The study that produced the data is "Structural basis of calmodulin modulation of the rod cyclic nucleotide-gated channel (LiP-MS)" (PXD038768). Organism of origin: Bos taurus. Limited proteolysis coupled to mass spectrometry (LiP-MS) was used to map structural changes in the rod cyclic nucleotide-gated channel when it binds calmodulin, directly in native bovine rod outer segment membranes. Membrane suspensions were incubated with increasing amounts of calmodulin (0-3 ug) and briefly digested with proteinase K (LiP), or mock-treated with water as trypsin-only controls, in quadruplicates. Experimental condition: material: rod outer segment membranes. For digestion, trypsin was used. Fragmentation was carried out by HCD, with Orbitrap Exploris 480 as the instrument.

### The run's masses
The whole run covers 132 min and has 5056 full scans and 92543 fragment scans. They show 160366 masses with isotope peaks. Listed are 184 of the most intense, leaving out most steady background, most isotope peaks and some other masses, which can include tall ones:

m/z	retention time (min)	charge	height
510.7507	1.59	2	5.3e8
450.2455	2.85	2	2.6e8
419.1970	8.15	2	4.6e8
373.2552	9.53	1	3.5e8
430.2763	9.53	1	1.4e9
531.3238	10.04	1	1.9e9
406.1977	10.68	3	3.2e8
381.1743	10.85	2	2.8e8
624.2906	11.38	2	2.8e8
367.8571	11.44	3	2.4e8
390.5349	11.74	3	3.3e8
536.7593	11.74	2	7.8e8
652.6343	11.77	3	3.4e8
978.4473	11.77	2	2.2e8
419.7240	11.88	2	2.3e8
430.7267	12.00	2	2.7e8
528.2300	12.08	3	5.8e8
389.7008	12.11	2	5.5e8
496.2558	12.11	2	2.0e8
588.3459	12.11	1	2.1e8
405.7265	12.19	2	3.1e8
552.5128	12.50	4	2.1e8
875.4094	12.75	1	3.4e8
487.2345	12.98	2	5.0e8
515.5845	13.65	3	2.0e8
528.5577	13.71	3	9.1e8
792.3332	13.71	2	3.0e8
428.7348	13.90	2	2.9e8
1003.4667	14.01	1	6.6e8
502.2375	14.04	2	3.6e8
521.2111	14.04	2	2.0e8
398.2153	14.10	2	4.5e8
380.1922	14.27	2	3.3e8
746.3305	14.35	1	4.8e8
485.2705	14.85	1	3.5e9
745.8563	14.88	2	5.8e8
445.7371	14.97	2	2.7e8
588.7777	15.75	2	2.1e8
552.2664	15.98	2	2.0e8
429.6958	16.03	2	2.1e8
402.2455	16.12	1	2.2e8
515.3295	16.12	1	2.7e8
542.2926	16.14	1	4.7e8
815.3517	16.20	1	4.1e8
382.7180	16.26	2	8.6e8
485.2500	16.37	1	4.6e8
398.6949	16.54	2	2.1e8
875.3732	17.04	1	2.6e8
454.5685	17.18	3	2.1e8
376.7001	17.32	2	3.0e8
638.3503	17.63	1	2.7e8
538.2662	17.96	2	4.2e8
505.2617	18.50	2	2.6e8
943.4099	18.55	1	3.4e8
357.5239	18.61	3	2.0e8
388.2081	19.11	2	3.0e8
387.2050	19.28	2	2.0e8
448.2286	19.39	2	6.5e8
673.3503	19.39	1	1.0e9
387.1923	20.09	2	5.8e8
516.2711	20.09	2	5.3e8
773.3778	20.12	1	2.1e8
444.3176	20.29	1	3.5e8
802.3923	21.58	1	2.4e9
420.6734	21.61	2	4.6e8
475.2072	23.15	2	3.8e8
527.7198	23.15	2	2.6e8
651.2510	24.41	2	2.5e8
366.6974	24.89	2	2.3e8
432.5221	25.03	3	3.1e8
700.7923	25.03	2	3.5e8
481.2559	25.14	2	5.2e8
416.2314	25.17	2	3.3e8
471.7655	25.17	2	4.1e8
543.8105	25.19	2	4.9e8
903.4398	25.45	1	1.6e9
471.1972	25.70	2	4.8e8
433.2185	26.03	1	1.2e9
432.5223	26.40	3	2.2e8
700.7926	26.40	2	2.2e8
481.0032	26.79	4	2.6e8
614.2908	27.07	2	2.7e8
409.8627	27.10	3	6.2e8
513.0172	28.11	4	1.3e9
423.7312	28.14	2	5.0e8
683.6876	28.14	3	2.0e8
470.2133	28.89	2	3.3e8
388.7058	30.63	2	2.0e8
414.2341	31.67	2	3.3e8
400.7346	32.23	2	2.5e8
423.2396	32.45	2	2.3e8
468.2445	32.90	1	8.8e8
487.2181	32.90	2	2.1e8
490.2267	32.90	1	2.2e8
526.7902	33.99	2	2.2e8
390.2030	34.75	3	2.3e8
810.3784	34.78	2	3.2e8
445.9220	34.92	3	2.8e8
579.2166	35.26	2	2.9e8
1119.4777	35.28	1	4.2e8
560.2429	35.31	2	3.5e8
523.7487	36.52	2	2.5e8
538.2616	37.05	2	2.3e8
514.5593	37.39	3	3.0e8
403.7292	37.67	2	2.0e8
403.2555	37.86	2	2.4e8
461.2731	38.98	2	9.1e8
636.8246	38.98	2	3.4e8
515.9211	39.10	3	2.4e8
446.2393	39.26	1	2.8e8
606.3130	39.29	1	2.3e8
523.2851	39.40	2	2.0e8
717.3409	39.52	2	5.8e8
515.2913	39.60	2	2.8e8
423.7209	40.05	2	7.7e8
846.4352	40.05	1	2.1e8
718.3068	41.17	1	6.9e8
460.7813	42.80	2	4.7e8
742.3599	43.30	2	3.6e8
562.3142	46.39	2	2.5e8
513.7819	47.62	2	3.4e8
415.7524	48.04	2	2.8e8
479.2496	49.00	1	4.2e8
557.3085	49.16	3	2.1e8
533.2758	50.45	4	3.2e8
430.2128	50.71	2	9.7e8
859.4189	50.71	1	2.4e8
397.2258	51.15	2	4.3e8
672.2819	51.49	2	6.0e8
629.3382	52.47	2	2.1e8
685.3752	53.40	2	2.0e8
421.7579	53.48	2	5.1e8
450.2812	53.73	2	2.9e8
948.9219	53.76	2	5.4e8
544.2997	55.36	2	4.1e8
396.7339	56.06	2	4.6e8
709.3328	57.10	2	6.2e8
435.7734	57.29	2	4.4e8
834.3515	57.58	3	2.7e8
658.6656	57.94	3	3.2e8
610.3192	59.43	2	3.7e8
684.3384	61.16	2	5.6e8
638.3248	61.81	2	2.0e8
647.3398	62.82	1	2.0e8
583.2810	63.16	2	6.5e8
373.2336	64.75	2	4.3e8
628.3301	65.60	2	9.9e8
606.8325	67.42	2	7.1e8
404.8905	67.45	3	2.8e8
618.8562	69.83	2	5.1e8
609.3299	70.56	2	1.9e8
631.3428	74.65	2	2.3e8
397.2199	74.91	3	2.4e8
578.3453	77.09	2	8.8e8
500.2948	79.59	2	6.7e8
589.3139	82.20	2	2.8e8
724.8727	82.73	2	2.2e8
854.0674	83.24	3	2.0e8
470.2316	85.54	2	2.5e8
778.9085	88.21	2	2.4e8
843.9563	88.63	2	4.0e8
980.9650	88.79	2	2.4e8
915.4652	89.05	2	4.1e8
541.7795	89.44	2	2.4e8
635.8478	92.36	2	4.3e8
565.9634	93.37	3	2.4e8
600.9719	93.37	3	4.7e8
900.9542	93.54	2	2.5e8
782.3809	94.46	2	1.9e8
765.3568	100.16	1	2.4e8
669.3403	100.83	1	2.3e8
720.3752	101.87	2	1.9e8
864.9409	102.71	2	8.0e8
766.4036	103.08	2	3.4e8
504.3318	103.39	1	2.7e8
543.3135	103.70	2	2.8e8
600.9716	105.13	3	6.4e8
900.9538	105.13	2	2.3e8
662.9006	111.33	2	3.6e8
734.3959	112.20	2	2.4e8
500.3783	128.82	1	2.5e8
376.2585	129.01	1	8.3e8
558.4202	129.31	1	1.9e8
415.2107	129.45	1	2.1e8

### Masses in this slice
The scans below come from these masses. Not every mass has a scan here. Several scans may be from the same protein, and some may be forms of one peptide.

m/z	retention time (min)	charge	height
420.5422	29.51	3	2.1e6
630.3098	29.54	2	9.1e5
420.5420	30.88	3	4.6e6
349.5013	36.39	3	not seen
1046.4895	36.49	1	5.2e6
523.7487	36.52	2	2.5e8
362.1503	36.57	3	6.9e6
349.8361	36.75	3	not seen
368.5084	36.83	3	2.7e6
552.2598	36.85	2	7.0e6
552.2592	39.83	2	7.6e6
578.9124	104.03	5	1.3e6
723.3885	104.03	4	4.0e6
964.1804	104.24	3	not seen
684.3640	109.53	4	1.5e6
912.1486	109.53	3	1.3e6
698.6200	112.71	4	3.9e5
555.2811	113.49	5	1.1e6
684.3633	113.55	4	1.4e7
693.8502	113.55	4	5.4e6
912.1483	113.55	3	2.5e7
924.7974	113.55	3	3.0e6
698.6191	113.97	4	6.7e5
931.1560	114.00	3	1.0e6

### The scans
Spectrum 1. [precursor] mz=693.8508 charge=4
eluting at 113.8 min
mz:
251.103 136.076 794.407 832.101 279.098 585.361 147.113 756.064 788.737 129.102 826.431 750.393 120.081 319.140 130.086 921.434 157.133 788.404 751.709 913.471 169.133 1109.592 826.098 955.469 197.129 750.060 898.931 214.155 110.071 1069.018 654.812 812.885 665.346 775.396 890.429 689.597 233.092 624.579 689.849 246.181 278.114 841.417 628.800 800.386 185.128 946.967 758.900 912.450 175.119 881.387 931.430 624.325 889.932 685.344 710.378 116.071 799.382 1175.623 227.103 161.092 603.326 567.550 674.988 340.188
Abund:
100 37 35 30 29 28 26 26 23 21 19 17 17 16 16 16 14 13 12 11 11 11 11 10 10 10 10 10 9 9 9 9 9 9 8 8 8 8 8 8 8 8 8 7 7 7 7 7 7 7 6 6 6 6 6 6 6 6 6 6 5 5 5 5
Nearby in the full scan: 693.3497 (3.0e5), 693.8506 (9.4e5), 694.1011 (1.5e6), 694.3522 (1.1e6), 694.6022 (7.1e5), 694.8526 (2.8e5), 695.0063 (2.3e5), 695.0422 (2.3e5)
Proposed peptide: unknown

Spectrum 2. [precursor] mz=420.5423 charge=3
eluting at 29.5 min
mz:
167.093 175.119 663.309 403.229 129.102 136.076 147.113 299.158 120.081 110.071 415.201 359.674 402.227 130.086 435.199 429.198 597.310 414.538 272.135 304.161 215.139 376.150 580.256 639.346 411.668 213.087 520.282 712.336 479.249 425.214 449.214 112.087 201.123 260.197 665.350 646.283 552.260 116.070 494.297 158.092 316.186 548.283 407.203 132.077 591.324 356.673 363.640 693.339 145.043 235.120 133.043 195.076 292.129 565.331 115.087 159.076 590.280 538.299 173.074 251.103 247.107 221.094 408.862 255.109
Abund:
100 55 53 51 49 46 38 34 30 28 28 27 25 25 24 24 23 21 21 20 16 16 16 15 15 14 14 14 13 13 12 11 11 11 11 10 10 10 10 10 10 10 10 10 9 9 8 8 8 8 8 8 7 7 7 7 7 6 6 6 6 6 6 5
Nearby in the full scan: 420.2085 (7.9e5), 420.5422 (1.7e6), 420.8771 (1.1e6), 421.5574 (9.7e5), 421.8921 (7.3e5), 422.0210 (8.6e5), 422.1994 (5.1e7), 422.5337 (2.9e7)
Proposed peptide: RDYIDH[Carbamidomethyl]VER (90%)
Marked peaks: H immonium (110.07), R-NH3 immonium (112.09), Y immonium (136.08), y1-NH3+ (158.09), y1+ (175.12), b2-NH3+ (255.11), b2+ (272.14), y4++ (299.16), y2+ (304.16), y5++ (356.67), y3+ (403.23), a3+ (407.20), p-H2O+++ (414.54), b6++ (429.20), b3+ (435.20), b4+ (548.28), y8++ (552.26), y4+ (597.31), b5-NH3+ (646.28), b5+ (663.31), y5+ (712.34)

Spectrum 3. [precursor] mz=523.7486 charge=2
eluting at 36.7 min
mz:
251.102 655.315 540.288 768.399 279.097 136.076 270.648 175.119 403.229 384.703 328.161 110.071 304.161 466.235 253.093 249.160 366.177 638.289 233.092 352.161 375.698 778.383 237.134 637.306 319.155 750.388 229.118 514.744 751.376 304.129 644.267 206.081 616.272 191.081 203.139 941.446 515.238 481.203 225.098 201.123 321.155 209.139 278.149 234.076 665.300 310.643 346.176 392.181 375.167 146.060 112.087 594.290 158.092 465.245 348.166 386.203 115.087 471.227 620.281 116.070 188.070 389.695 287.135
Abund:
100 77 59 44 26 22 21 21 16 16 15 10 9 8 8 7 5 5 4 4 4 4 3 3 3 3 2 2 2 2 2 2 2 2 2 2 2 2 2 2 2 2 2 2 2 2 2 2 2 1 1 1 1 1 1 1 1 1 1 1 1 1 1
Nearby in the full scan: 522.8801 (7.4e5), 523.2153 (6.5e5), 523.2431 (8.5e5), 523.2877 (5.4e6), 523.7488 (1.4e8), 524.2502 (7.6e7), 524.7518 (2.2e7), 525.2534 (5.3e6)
Relative to scan 2, the neutral mass is about 213.12 Da lighter. Shared peaks include scan 2's y1+, y2+ and y3+.
Proposed peptide: DYIDHVER (99%)
Marked peaks: H immonium (110.07), R-NH3 immonium (112.09), Y immonium (136.08), y1-NH3+ (158.09), y1+ (175.12), int(ID-CO) (201.12), int(HV-CO) (209.14), int(DH-CO) (225.10), int(ID) (229.12), int(HV) (237.13), a2+ (251.10), int(DH) (253.09), y4++ (270.65), b2+ (279.10), y2-NH3+ (287.14), y2+ (304.16), y5-H2O++ (319.16), y5++ (328.16), int(DHV) (352.16), int(IDH) (366.18), y6-H2O++ (375.70), y6++ (384.70), y3-NH3+ (386.20), b3+ (392.18), y3+ (403.23), int(IDHV) (465.25), y7++ (466.24), int(DHVE) (481.20), p-H2O++ (514.74), p-NH3++ (515.24), y4+ (540.29), a5+ (616.27), y5-H2O+ (637.31), y5-NH3+ (638.29), b5+ (644.27), y5+ (655.32), y6-H2O+ (750.39), y6-NH3+ (751.38), y6+ (768.40)

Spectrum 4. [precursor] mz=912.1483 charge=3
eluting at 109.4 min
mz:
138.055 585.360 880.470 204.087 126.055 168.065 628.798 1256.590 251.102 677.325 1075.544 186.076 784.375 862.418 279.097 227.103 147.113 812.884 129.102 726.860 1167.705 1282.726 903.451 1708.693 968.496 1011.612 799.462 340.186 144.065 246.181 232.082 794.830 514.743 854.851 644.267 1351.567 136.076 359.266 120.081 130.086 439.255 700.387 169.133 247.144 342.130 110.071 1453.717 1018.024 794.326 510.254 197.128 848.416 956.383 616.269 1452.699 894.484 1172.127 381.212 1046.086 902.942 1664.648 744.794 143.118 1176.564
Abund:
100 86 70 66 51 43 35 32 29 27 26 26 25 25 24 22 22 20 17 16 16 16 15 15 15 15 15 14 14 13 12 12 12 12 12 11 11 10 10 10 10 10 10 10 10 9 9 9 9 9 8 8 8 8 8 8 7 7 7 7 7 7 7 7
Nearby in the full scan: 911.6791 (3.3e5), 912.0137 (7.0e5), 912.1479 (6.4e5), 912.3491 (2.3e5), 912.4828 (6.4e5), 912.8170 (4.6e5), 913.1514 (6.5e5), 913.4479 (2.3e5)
Against scan 3, the neutral mass is about 1687.94 Da heavier. Shared peaks include scan 3's b2+ and b5+. Shifted by that mass, divided by the ion's charge: that scan's y5++ to 1172.13 (y21++ here).
Proposed peptide: DYIDHVERVEPVDGVVLVDPELVK (99%)
Marked peaks: H immonium (110.07), y1-H2O+ (129.10), y1-NH3+ (130.09), Y immonium (136.08), y1+ (147.11), int(PV-CO) (169.13), int(PV) (197.13), int(EP) (227.10), y2+ (246.18), a2+ (251.10), b2+ (279.10), int(PEL) (340.19), int(DPE) (342.13), y3+ (359.27), int(PELV) (439.26), b8++ (514.74), y5+ (585.36), a5+ (616.27), b10++ (628.80), b5+ (644.27), b11++ (677.33), y6+ (700.39), b12++ (726.86), b13++ (784.38), y7+ (799.46), b14++ (812.88), b15++ (862.42), b16-H2O++ (902.94), b16-H2O++ isotope (903.45), b17++ (968.50), y9+ (1011.61), b18++ (1018.02), y19++ (1046.09), b19++ (1075.54), y11+ (1167.71), y21++ (1172.13), b10+ (1256.59), y12+ (1282.73), b12+ (1452.70)

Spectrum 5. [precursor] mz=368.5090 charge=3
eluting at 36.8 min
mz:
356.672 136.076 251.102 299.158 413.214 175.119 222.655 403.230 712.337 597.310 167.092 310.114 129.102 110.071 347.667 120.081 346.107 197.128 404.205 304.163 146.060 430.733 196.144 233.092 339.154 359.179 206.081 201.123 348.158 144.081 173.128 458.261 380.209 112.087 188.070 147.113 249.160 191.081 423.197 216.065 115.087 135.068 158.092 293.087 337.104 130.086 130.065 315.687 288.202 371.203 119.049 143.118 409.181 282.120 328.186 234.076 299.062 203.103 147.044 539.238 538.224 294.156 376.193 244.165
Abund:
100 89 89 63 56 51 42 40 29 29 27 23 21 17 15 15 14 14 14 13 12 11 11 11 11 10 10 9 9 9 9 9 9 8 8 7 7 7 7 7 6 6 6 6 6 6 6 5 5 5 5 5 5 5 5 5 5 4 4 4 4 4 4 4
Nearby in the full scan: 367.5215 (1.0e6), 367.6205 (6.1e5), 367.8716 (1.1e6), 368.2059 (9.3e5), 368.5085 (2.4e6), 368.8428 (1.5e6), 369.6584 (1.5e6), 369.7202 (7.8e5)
Relative to scan 3, this peptide measures about 57.02 Da heavier. The peaks in common include scan 3's y1+, y2+ and y3+. Moved by the same mass, divided by the ion's charge: scan 3's y4+ to 597.31, y4++ to 299.16, y5+ to 712.34, y5++ to 356.67, y6++ to 413.21.
Proposed peptide: DYIDH[Carbamidomethyl]VER (90%)
Marked peaks: H immonium (110.07), R-NH3 immonium (112.09), Y immonium (136.08), y1-NH3+ (158.09), y1+ (175.12), a2+ (251.10), int(DH[Carbamidomethyl]-CO) (282.12), int(H[Carbamidomethyl]V) (294.16), y4++ (299.16), y2+ (304.16), int(DH[Carbamidomethyl]) (310.11), y5-H2O++ (347.67), y5-NH3++ (348.16), y5++ (356.67), y3+ (403.23), y6-H2O++ (404.21), int(DH[Carbamidomethyl]V) (409.18), y6++ (413.21), int(IDH[Carbamidomethyl]) (423.20), int(DH[Carbamidomethyl]VE) (538.22), y4+ (597.31), y5+ (712.34)

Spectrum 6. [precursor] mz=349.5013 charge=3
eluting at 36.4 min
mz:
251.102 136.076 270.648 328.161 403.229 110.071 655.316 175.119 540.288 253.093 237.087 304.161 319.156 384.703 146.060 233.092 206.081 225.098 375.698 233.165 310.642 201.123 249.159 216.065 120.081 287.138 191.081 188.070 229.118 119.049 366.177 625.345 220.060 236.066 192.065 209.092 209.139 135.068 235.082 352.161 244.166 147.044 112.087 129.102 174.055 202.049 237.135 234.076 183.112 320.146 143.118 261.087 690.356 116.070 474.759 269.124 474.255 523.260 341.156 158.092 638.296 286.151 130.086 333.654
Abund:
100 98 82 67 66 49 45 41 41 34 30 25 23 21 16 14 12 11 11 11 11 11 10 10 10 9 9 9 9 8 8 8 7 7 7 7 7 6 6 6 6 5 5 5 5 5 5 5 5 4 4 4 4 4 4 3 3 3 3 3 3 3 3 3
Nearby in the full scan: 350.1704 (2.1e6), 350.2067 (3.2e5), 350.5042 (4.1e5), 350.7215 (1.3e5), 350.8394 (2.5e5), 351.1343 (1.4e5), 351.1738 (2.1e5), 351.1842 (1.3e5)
Same neutral mass as scan 3, in a different charge state and at about the same time. Recurring here: scan 3's y1+, y2+, y3+, y4+, y4++, y5+, y5++ and y6++.
Proposed peptide: DYIDHVER (99%)
Marked peaks: H immonium (110.07), R-NH3 immonium (112.09), Y immonium (136.08), y1-NH3+ (158.09), y1+ (175.12), int(ID-CO) (201.12), int(HV-CO) (209.14), int(DH-CO) (225.10), int(ID) (229.12), int(HV) (237.14), a2+ (251.10), int(DH) (253.09), b2-H2O+ (261.09), y4++ (270.65), y2-H2O+ (286.15), y2-NH3+ (287.14), y2+ (304.16), y5-H2O++ (319.16), y5++ (328.16), int(DHV) (352.16), int(IDH) (366.18), y6-H2O++ (375.70), y6++ (384.70), y3+ (403.23), y4-NH3+ (523.26), y4+ (540.29), y5+ (655.32)

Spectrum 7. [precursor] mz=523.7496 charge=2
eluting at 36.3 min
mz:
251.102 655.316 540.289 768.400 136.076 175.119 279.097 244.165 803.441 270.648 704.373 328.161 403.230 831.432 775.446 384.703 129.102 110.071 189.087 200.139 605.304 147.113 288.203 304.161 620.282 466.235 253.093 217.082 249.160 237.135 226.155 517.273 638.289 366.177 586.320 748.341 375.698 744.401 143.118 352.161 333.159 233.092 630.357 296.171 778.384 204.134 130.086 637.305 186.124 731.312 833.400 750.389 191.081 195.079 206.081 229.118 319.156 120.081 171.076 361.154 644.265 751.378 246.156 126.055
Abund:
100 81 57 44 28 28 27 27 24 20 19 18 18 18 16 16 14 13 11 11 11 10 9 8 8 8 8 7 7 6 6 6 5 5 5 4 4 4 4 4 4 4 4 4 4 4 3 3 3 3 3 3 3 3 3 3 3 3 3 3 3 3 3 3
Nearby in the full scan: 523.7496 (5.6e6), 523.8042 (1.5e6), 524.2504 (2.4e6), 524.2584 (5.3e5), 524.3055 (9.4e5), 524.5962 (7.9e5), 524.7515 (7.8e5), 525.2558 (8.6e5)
Same precursor as scan 3 and at about the same time. Recurring here: that scan's y3+, y4+, y4++, y5+, y5++, y6+, y6++ and y7++.
Proposed peptide: DYIDHVER (99%)
Marked peaks: H immonium (110.07), Y immonium (136.08), y1+ (175.12), int(ID) (229.12), int(HV) (237.14), a2+ (251.10), int(DH) (253.09), y4++ (270.65), b2+ (279.10), y2+ (304.16), y5-H2O++ (319.16), y5++ (328.16), int(DHV) (352.16), int(IDH) (366.18), y6-H2O++ (375.70), y6++ (384.70), y3+ (403.23), y7++ (466.24), y4+ (540.29), y5-H2O+ (637.31), y5-NH3+ (638.29), b5+ (644.27), y5+ (655.32), y6-H2O+ (750.39), y6-NH3+ (751.38), y6+ (768.40)

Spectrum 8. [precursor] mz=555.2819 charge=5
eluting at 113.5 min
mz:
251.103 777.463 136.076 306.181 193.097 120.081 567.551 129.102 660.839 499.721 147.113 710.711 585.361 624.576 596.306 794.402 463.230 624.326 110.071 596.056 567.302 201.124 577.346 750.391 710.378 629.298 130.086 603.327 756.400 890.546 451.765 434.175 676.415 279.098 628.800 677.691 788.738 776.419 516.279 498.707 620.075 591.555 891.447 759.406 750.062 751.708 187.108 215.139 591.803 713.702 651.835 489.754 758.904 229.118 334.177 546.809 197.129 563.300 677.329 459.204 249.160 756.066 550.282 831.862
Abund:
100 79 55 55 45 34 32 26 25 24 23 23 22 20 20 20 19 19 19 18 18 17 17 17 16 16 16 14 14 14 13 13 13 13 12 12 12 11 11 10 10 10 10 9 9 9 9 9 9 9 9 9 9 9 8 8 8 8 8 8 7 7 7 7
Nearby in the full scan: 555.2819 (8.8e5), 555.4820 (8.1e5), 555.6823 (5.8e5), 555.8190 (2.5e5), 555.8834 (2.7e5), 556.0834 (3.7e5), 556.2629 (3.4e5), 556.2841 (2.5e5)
Proposed peptide: no peptide assigned

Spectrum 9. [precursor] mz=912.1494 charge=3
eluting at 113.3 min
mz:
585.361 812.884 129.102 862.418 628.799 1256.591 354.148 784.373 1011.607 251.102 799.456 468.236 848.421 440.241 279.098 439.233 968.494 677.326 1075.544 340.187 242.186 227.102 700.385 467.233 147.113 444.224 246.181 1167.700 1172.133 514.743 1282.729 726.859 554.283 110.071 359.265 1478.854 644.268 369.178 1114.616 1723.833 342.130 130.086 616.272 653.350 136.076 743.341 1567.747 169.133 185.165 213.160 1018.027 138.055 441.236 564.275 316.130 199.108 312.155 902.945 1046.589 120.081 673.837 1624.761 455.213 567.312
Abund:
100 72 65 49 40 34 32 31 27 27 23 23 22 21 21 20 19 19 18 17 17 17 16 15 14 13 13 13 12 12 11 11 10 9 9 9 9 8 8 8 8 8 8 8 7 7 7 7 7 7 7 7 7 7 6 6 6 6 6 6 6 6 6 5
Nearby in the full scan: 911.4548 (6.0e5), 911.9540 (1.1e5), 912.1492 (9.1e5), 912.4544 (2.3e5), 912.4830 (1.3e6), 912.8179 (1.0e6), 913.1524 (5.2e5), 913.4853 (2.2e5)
Same precursor as scan 4, but 4 min later. Shared peaks include scan 4's y3+, y5+, y6+, y7+, y9+, y11+, y12+ and y21++.
Proposed peptide: DYIDHVERVEPVDGVVLVDPELVK (99%)
Marked peaks: H immonium (110.07), y1-H2O+ (129.10), y1-NH3+ (130.09), Y immonium (136.08), y1+ (147.11), int(VL-CO) (185.17), int(EP-CO) (199.11), int(VL) (213.16), int(EP) (227.10), y2+ (246.18), a2+ (251.10), b2+ (279.10), int(PVD) (312.16), int(PEL) (340.19), int(DPE) (342.13), y3+ (359.27), int(PVDG) (369.18), int(DPEL) (455.21), b8++ (514.74), b9++ (564.28), int(PVDGVV) (567.31), y5+ (585.36), a5+ (616.27), b10++ (628.80), b5+ (644.27), b11++ (677.33), y6+ (700.39), b12++ (726.86), b6+ (743.34), b13++ (784.37), y7+ (799.46), b14++ (812.88), b15++ (862.42), b16-H2O++ (902.95), b17++ (968.49), y9+ (1011.61), b18++ (1018.03), b19++ (1075.54), y20++ (1114.62), y11+ (1167.70), y21++ (1172.13), b10+ (1256.59), y12+ (1282.73), y14+ (1478.85), b13+ (1567.75), b14+ (1624.76), b15+ (1723.83)

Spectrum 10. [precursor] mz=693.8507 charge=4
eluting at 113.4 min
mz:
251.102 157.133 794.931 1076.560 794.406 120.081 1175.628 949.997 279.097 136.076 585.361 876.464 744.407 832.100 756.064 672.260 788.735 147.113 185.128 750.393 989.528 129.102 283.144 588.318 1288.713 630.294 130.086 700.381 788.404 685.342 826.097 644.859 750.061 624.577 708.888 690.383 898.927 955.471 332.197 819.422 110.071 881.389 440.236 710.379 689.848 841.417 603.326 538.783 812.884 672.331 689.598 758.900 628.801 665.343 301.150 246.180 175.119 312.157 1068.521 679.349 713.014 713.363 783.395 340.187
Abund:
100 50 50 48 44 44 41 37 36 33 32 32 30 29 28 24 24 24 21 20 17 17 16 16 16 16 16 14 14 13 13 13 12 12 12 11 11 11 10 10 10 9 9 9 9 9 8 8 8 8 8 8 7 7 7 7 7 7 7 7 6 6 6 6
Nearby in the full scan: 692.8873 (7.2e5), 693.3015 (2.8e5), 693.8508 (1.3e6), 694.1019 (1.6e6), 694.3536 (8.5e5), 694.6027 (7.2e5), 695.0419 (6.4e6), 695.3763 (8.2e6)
Proposed peptide: no confident match

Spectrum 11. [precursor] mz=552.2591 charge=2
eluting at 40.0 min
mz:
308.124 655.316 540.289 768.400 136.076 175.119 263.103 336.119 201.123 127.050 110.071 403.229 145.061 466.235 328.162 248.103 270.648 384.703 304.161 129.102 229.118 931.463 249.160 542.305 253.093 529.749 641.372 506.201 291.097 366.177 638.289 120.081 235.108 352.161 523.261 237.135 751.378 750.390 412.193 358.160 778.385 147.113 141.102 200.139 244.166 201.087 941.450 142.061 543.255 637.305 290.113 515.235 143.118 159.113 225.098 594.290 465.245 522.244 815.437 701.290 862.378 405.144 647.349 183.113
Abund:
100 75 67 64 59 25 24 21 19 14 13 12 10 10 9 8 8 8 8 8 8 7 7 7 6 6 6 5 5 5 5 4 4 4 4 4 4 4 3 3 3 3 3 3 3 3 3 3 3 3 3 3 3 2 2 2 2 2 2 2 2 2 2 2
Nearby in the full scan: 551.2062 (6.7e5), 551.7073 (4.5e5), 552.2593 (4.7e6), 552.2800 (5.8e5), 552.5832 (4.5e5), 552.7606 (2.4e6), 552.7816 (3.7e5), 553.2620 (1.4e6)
The same neutral mass as scan 5, at another charge, but 3 min later. A modification may sit on another residue here, which would move the fragments between the two sites. Recurring here: that scan's y1+, y2+ and y3+.
Proposed peptide: [Carbamidomethyl]-DYIDHVER (65%); else D[Carbamidomethyl]YIDHVER (25%)
Marked peaks for the leading candidate: H immonium (110.07), Y immonium (136.08), a1+ (145.06), y1+ (175.12), int(ID-CO) (201.12), int(DH-CO) (225.10), int(ID) (229.12), int(HV) (237.14), int(DH) (253.09), y4++ (270.65), y2+ (304.16), a2+ (308.12), y5++ (328.16), b2+ (336.12), int(DHV) (352.16), int(IDH) (366.18), y6++ (384.70), y3+ (403.23), int(IDHV) (465.25), y7++ (466.24), y4-NH3+ (523.26), y4+ (540.29), p-H2O++ (543.26), y5-H2O+ (637.31), y5-NH3+ (638.29), y5+ (655.32), b5+ (701.29), y6-H2O+ (750.39), y6-NH3+ (751.38), y6+ (768.40), y7+ (931.46)

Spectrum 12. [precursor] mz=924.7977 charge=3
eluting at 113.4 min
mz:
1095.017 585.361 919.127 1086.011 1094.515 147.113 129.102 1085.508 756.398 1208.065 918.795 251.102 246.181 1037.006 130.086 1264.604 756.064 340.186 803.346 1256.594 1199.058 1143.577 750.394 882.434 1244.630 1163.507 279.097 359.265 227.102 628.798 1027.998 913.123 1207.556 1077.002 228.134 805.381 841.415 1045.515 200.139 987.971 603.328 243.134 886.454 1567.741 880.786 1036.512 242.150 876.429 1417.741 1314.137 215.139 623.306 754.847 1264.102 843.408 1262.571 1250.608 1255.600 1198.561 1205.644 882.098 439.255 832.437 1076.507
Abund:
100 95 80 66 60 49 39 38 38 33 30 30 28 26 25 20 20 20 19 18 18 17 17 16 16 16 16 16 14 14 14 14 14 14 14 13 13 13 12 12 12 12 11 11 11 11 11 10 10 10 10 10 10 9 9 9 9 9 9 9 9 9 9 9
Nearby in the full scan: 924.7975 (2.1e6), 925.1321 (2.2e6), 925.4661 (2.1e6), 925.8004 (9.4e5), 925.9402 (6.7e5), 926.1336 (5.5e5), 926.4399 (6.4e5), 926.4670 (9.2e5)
Proposed peptide: DYIDHVERVEPVDGVVLVDPELVK + a calcium ion in place of two protons (+37.947 Da) (site open) (40%)
Marked peaks: y1-H2O+ (129.10), y1-NH3+ (130.09), y1+ (147.11), int(EL-CO) (215.14), int(EP) (227.10), int(EL) (243.13), y2+ (246.18), a2+ (251.10), b2+ (279.10), int(PEL) (340.19), y3+ (359.27), int(PELV) (439.26), y5+ (585.36), y11++ (603.33), b10++ (628.80), y14-NH3++ (750.39), y23+++ (886.45), p-H2O+++ (918.80), p-NH3+++ (919.13), b19-H2O++ (1085.51), b19-NH3++ (1086.01), b19++ (1094.52), b19++ isotope (1095.02), b21-H2O++ (1198.56), b21-NH3++ (1199.06), y11+ (1205.64), b21++ (1207.56), b21++ isotope (1208.07), b22-NH3++ (1255.60), b10+ (1256.59), b22++ (1264.10), b22++ isotope (1264.60), b13+ (1567.74)

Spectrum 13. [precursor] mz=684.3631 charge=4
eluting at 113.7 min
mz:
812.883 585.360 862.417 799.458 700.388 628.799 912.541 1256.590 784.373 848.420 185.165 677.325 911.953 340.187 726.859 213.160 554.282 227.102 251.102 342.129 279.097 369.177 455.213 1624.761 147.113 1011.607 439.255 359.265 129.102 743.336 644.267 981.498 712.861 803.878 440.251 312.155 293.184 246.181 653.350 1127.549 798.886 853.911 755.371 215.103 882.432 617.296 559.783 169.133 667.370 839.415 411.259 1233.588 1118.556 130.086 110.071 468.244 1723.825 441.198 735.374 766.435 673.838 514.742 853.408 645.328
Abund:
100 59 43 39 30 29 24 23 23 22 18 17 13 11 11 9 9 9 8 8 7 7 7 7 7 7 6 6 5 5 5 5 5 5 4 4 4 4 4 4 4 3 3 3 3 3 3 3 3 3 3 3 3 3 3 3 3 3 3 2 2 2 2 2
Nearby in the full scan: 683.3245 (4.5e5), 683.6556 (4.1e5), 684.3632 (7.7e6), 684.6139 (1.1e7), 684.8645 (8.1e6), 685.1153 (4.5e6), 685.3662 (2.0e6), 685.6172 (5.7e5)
Same neutral mass as scan 4, at another charge, but 4 min later. The peaks in common include scan 4's b15++, y1+, y2+, y3+, y5+, y6+, y7+ and y9+.
Proposed peptide: DYIDHVERVEPVDGVVLVDPELVK (99%)
Marked peaks: H immonium (110.07), y1-H2O+ (129.10), y1-NH3+ (130.09), y1+ (147.11), int(VL-CO) (185.17), int(VL) (213.16), int(VD) (215.10), int(EP) (227.10), y2+ (246.18), a2+ (251.10), b2+ (279.10), y5++ (293.18), int(PVD) (312.16), int(PEL) (340.19), int(DPE) (342.13), y3+ (359.27), int(PVDG) (369.18), int(PELV) (439.26), int(EPVD) (441.20), int(DPEL) (455.21), int(PVDGV) (468.24), b8++ (514.74), y5+ (585.36), b10++ (628.80), b5+ (644.27), b11++ (677.33), y6+ (700.39), b12++ (726.86), b6+ (743.34), b13++ (784.37), y7+ (799.46), b14-H2O++ (803.88), b14++ (812.88), b15-H2O++ (853.41), b15-NH3++ (853.91), b15++ (862.42), b16++ (911.95), y8+ (912.54), y9+ (1011.61), b9+ (1127.55), b10+ (1256.59), b14+ (1624.76), b15+ (1723.83)

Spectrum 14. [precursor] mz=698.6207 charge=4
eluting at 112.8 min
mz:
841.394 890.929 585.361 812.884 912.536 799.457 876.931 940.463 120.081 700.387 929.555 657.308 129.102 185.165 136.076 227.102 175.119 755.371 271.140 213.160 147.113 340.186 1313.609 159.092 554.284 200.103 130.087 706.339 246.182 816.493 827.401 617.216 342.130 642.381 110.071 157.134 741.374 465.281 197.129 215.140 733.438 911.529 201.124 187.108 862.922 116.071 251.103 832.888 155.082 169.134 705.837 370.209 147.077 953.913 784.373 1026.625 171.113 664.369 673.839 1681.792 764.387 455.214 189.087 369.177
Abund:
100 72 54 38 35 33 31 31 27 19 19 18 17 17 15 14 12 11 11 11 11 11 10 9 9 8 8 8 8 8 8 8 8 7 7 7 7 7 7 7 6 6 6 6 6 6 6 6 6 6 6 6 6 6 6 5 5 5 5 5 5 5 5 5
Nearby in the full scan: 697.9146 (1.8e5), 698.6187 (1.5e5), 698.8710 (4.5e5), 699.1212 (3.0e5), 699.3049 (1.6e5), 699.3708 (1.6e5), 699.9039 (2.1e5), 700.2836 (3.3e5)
Proposed peptide: DYIDH[Carbamidomethyl]VERVEPVDGVVLVDPELVK (45%); else [Carbamidomethyl]-DYIDHVERVEPVDGVVLVDPELVK (5%); else D[Carbamidomethyl]YIDHVERVEPVDGVVLVDPELVK (5%); else DYID[Carbamidomethyl]HVERVEPVDGVVLVDPELVK (5%)
Marked peaks for the leading candidate: H immonium (110.07), y1-H2O+ (129.10), y1-NH3+ (130.09), Y immonium (136.08), y1+ (147.11), int(PV-CO) (169.13), int(VL-CO) (185.17), int(PV) (197.13), int(VL) (213.16), int(EP) (227.10), y2+ (246.18), a2+ (251.10), int(PEL) (340.19), int(DPE) (342.13), int(PVDG) (369.18), int(DPEL) (455.21), y5+ (585.36), b10++ (657.31), y6+ (700.39), b11++ (705.84), b11++ isotope (706.34), b12++ (755.37), y7+ (799.46), b13++ (812.88), b14-NH3++ (832.89), b14++ (841.39), b15++ (890.93), y8+ (912.54), b16++ (940.46), b10+ (1313.61), b14+ (1681.79)

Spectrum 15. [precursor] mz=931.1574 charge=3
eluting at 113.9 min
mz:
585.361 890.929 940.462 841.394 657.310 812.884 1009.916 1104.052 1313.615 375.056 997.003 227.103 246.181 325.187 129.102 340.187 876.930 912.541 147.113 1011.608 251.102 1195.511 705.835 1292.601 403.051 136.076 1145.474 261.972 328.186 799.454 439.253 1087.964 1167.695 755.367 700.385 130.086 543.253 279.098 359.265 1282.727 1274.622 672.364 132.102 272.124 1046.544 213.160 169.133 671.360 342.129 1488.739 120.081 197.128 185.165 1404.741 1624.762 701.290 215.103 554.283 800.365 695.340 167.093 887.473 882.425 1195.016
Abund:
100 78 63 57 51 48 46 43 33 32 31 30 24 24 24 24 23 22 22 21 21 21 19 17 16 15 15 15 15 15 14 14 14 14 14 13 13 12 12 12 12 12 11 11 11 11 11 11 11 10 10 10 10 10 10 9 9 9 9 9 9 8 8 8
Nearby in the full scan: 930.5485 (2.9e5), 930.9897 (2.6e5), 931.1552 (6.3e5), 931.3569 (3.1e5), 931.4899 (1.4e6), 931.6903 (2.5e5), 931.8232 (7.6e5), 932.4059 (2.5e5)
Against scan 9, this peptide measures about 57.02 Da heavier. Recurring here: scan 9's y2+, y3+, y5+, y6+, y7+, y9+, y11+ and y12+. Shifted by that mass, divided by the ion's charge: scan 9's b5+ to 701.29, b6+ to 800.37, b8++ to 543.25, b10+ to 1313.62, b10++ to 657.31.
Proposed peptide: DYIDH[Carbamidomethyl]VERVEPVDGVVLVDPELVK (65%); else DYID[Carbamidomethyl]HVERVEPVDGVVLVDPELVK (10%)
Marked peaks for the leading candidate: y1-H2O+ (129.10), y1-NH3+ (130.09), Y immonium (136.08), y1+ (147.11), int(PV-CO) (169.13), int(VL-CO) (185.17), int(PV) (197.13), int(VL) (213.16), int(VD) (215.10), int(EP) (227.10), y2+ (246.18), a2+ (251.10), int(VDG) (272.12), b2+ (279.10), int(LVD) (328.19), int(PEL) (340.19), int(DPE) (342.13), y3+ (359.27), int(PELV) (439.25), b8++ (543.25), y5+ (585.36), b10++ (657.31), y6+ (700.39), b5+ (701.29), b11++ (705.84), b12++ (755.37), y7+ (799.45), b6+ (800.37), b13++ (812.88), b14++ (841.39), b15++ (890.93), y8+ (912.54), b16++ (940.46), b17++ (997.00), y9+ (1011.61), b18++ (1046.54), b19++ (1104.05), y11+ (1167.70), y12+ (1282.73), b10+ (1313.62), b13+ (1624.76)

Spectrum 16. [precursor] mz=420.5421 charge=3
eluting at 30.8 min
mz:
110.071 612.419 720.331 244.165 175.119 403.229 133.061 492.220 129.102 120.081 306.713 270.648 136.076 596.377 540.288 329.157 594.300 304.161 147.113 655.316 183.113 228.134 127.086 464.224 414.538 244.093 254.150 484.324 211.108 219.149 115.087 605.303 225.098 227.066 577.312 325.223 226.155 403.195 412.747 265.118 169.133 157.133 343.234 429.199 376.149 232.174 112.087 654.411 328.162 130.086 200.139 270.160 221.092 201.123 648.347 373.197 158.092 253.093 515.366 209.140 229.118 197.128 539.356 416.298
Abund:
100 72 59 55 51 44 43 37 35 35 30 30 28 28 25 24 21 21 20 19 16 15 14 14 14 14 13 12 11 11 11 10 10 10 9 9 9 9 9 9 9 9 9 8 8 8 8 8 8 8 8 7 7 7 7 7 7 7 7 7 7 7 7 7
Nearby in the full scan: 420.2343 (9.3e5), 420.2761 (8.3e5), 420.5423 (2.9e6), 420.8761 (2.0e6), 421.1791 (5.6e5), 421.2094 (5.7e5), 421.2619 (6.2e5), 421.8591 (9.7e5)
The same precursor as scan 2. A modification may sit on another residue here, which would move the fragments between the two sites. The peaks in common include scan 2's b6++, y1+, y2+ and y3+.
Proposed peptide: [Carbamidomethyl]-RDYIDHVER (50%); else RD[Carbamidomethyl]YIDHVER (25%)
Marked peaks for the leading candidate: H immonium (110.07), R-NH3 immonium (112.09), Y immonium (136.08), y1-NH3+ (158.09), y1+ (175.12), int(ID-CO) (201.12), int(DH-CO) (225.10), int(ID) (229.12), int(DH) (253.09), y4++ (270.65), y2+ (304.16), y5++ (328.16), b2+ (329.16), y3+ (403.23), p-H2O+++ (414.54), b6++ (429.20), a3+ (464.22), b3+ (492.22), y4+ (540.29), a4+ (577.31), b4+ (605.30), y5+ (655.32), b5+ (720.33)

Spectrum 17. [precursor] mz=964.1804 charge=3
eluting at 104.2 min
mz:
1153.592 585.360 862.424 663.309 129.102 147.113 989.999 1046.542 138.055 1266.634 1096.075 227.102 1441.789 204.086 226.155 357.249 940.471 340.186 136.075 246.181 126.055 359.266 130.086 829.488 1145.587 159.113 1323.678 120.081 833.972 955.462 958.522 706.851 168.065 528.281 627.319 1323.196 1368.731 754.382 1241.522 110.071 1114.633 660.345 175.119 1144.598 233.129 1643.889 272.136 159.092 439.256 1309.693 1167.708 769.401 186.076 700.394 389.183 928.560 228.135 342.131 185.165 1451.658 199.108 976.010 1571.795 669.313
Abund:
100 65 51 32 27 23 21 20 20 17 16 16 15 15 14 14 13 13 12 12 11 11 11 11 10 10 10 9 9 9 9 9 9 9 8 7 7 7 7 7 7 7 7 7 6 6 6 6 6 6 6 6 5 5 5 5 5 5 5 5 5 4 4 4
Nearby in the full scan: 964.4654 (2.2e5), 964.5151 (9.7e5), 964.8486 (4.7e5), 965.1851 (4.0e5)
Relative to scan 9, the neutral mass is about 156.09 Da heavier. The peaks in common include scan 9's y1+, y2+, y3+, y5+, y6+, y11+ and y20++. Shifted by that mass, divided by the ion's charge: scan 9's b10++ to 706.85 (b11++ here), b13++ to 862.42 (b14++ here), b15++ to 940.47 (b16++ here), b17++ to 1046.54 (b18++ here), b18++ to 1096.08 (b19++ here).
Proposed peptide: RDYIDHVERVEPVDGVVLVDPELVK (99%)
Marked peaks: H immonium (110.07), y1-H2O+ (129.10), y1-NH3+ (130.09), Y immonium (136.08), y1+ (147.11), int(EP-CO) (199.11), int(EP) (227.10), y2+ (246.18), b2+ (272.14), int(PEL) (340.19), int(DPE) (342.13), y3+ (359.27), int(PELV) (439.26), y5+ (585.36), b5+ (663.31), y6+ (700.39), b11++ (706.85), b14++ (862.42), b16++ (940.47), p-NH3+++ (958.52), b17++ (990.00), b18++ (1046.54), b19++ (1096.08), y20++ (1114.63), b20-H2O++ (1144.60), b20++ (1153.59), y11+ (1167.71), b22++ (1266.63), b23++ (1323.20)

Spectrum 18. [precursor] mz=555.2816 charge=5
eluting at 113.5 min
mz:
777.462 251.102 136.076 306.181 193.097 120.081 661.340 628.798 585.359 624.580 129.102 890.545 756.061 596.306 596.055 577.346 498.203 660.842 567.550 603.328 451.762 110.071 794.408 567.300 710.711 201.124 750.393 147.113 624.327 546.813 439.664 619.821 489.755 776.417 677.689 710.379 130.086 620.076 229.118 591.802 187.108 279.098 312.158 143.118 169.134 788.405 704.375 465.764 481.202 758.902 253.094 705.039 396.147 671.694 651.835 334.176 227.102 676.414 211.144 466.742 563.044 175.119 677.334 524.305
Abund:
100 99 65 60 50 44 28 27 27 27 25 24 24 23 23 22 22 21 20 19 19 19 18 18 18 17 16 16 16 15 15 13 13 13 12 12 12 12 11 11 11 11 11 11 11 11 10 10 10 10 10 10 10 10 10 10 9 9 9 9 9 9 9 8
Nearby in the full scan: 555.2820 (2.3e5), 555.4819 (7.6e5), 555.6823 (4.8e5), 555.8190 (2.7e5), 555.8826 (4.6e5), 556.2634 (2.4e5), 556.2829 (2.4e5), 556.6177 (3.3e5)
Proposed peptide: DYIDHVERVEPVDGVVLVDPELVK with a calcium ion in place of two protons (+37.947 Da); the site is not settled (40%)
Marked peaks: H immonium (110.07), y1-H2O+ (129.10), y1-NH3+ (130.09), Y immonium (136.08), y1+ (147.11), a2+ (251.10), b2+ (279.10), int(PVD) (312.16), y8-H2O++ (466.74), int(DHVE) (481.20), y5+ (585.36), y11++ (603.33), b10++ (628.80), y12-H2O++ (651.84), y12++ (660.84), y12++ isotope (661.34), y13++ (710.38), y14-NH3++ (750.39), y20+++ (756.06), y14++ (758.90), y21+++ (794.41)

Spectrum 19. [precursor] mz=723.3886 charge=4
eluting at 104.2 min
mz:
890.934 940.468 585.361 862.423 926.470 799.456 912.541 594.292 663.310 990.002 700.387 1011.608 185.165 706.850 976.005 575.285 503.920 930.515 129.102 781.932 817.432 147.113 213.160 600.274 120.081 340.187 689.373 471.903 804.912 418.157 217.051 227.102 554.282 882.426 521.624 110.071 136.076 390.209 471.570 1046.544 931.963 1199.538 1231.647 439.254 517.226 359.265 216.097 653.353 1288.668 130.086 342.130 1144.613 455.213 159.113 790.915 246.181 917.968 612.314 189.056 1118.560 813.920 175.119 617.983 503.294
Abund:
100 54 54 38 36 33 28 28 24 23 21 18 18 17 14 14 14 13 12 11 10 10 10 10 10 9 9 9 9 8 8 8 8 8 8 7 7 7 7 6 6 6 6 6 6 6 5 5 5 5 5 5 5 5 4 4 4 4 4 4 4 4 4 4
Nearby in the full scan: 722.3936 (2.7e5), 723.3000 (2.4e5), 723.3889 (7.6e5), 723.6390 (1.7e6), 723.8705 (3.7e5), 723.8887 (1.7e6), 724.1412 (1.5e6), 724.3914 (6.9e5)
The same neutral mass as scan 17, in a different charge state and at about the same time. Shared peaks include that scan's b16++, b17++, b18++, y1+, y2+, y3+, y5+ and y6+.
Proposed peptide: RDYIDHVERVEPVDGVVLVDPELVK (99%)
Marked peaks: H immonium (110.07), y1-H2O+ (129.10), y1-NH3+ (130.09), Y immonium (136.08), y1+ (147.11), int(VL-CO) (185.17), int(VL) (213.16), int(EP) (227.10), y2+ (246.18), int(PEL) (340.19), int(DPE) (342.13), y3+ (359.27), int(PELV) (439.25), int(DPEL) (455.21), b11+++ (471.57), b11+++ isotope (471.90), b12+++ (503.92), b14+++ (575.29), y5+ (585.36), b15+++ (594.29), b5+ (663.31), y6+ (700.39), b11++ (706.85), y7+ (799.46), b13++ (804.91), b14++ (862.42), b15++ (890.93), y8+ (912.54), b16-NH3++ (931.96), b16++ (940.47), b17++ (990.00), y9+ (1011.61), b18++ (1046.54)

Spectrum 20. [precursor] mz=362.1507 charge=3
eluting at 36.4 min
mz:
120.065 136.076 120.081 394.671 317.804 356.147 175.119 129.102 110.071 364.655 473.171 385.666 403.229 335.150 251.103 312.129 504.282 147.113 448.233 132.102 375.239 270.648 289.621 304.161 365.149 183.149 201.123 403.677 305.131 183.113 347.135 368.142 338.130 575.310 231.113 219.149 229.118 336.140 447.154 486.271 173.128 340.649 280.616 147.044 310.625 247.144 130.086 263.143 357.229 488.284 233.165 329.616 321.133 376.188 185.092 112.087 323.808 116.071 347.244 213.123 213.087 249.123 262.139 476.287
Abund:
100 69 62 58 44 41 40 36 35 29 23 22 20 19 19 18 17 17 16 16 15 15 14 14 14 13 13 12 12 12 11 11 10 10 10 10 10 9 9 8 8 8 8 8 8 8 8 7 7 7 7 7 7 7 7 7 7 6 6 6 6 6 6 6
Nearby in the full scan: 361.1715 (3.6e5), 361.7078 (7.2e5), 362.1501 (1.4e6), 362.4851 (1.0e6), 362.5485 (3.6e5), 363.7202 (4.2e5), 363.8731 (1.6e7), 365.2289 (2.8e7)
Against scan 5, this peptide measures about 19.07 Da lighter. The peaks in common include that scan's y1+, y2+ and y3+. Shifted by that mass, divided by the ion's charge: scan 5's y5++ to 347.14, y6++ to 403.68.
Proposed peptide: DYIDHVER with a calcium ion in place of two protons (+37.947 Da) (unlocalised) (90%)
Marked peaks: H immonium (110.07), R-NH3 immonium (112.09), Y immonium (136.08), y1+ (175.12), a2+ (251.10), y4++ (270.65), y2+ (304.16), y7+++ (323.81), y5-H2O++ (338.13), y5++ (347.14), p-H2O+++ (356.15), y6-H2O++ (394.67), y3+ (403.23), y6++ (403.68)

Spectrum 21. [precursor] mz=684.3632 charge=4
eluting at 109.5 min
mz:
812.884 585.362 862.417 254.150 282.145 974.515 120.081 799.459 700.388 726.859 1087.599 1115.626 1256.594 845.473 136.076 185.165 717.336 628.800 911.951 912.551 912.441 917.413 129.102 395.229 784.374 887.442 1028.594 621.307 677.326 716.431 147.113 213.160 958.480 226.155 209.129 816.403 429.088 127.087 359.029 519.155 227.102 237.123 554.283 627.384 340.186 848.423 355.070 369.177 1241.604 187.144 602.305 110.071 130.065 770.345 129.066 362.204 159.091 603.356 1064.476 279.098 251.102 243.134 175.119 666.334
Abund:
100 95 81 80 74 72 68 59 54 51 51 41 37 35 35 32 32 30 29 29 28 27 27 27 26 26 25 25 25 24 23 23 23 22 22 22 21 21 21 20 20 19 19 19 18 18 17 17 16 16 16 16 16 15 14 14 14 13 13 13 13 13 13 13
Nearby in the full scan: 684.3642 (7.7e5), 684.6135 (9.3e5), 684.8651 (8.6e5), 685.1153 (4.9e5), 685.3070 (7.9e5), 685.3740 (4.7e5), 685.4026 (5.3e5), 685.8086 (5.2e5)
The same precursor as scan 13, but 4 min earlier. Shared peaks include that scan's b13++, b14++, b15++, b16++, y1+, y5+, y6+ and y7+.
Proposed peptide: DYIDHVERVEPVDGVVLVDPELVK (99%)
Marked peaks: H immonium (110.07), y1-H2O+ (129.10), Y immonium (136.08), y1+ (147.11), a2+ (251.10), b2+ (279.10), int(PEL) (340.19), int(PVDG) (369.18), y5+ (585.36), b10++ (628.80), b11++ (677.33), y6+ (700.39), b12++ (726.86), b13++ (784.37), y7+ (799.46), b14++ (812.88), y16-NH3++ (845.47), b15++ (862.42), b16++ (911.95), b10+ (1256.59)

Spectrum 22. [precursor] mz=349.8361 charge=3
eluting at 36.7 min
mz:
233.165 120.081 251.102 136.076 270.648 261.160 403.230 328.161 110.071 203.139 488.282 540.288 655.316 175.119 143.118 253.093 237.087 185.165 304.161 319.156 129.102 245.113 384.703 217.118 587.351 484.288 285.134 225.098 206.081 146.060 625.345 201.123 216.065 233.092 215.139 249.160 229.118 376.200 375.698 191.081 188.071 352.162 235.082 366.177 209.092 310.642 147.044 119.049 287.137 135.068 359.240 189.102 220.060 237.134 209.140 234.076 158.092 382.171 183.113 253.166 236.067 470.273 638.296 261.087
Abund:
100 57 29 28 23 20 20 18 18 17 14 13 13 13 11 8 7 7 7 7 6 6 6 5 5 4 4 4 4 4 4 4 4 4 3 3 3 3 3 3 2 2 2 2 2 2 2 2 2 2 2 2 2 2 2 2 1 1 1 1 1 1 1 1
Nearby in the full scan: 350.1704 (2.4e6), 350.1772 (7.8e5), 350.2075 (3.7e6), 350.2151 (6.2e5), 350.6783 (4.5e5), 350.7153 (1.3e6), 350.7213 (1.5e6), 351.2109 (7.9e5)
Proposed peptide: DYIDHVER as its M+1 isotope (99%)
Marked peaks: H immonium (110.07), Y immonium (136.08), y1-NH3+ (158.09), y1+ (175.12), a2+ (251.10), b2-H2O+ (261.09), y4++ (270.65), y2-NH3+ (287.14), y2+ (304.16), y5-H2O++ (319.16), y5++ (328.16), int(DHV) (352.16), int(IDH) (366.18), y6-H2O++ (375.70), y6-H2O++ isotope (376.20), y6++ (384.70), y3+ (403.23), y4+ (540.29), y5+ (655.32)

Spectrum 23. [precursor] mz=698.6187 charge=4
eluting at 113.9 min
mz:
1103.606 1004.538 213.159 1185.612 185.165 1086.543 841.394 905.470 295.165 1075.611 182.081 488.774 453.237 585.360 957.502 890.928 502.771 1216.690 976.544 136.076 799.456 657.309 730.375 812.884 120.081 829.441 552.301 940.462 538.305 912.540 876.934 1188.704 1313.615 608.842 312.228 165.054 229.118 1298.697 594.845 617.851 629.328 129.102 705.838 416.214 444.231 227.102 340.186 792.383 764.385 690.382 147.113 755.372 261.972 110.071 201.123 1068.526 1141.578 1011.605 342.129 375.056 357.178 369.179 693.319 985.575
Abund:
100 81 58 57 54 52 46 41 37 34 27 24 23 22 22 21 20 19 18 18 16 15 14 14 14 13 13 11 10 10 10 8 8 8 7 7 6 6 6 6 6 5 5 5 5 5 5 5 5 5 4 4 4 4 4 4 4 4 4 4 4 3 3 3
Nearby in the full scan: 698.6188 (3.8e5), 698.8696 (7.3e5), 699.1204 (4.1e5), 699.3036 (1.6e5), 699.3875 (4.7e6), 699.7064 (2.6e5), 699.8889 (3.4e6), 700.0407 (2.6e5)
Proposed peptide: DYIDH[Carbamidomethyl]VERVEPVDGVVLVDPELVK (25%)
Marked peaks: H immonium (110.07), y1-H2O+ (129.10), Y immonium (136.08), y1+ (147.11), y5+ (585.36), b10++ (657.31), b11++ (705.84), b12++ (755.37), y7+ (799.46), b13++ (812.88), b14++ (841.39), b15++ (890.93), y8+ (912.54), b16++ (940.46), y9+ (1011.61), b10+ (1313.62)

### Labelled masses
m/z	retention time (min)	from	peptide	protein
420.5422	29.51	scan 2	RDYIDH[Carbamidomethyl]VER	SAG
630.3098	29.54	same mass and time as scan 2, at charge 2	RDYIDH[Carbamidomethyl]VER	SAG
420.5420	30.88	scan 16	[Carbamidomethyl]-RDYIDHVER (uncertain)	SAG, if the peptide is right
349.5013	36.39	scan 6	DYIDHVER	SAG
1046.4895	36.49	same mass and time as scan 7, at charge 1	DYIDHVER	SAG
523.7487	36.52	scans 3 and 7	DYIDHVER	SAG
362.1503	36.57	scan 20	DYIDHVER plus a calcium ion in place of two protons (+37.947 Da), site not determined	SAG
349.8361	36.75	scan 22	DYIDHVER as its M+1 isotope	SAG
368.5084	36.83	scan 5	DYIDH[Carbamidomethyl]VER	SAG
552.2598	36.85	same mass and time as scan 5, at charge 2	DYIDH[Carbamidomethyl]VER	SAG
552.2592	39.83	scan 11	[Carbamidomethyl]-DYIDHVER (site uncertain)	SAG
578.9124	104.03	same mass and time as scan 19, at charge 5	RDYIDHVERVEPVDGVVLVDPELVK	SAG
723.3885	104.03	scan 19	RDYIDHVERVEPVDGVVLVDPELVK	SAG
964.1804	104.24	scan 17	RDYIDHVERVEPVDGVVLVDPELVK	SAG
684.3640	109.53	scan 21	DYIDHVERVEPVDGVVLVDPELVK	SAG
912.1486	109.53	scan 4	DYIDHVERVEPVDGVVLVDPELVK	SAG
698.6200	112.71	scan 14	DYIDH[Carbamidomethyl]VERVEPVDGVVLVDPELVK (only a guess)	SAG, if the peptide is right
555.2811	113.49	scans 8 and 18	DYIDHVERVEPVDGVVLVDPELVK plus a calcium ion in place of two protons (+37.947 Da), site not determined (only a guess)	SAG, if the peptide is right
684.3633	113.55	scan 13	DYIDHVERVEPVDGVVLVDPELVK	SAG
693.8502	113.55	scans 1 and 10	unassigned	-
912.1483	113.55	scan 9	DYIDHVERVEPVDGVVLVDPELVK	SAG
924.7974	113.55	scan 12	DYIDHVERVEPVDGVVLVDPELVK plus a calcium ion in place of two protons (+37.947 Da), site not determined (only a guess)	SAG, if the peptide is right
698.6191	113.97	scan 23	DYIDH[Carbamidomethyl]VERVEPVDGVVLVDPELVK (only a guess)	SAG, if the peptide is right
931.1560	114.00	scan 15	DYIDH[Carbamidomethyl]VERVEPVDGVVLVDPELVK (uncertain)	SAG, if the peptide is right

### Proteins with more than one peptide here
- Scans 2, 3, 4, 5, 6, 7, 9, 11, 13, 17, 19, 20, 21 and 22: 4 peptides of S-arrestin (SAG, P08168). These scans cover residues 29-53 of its 404 residues. Scans 12, 14, 15, 16, 18 and 23 may belong here too.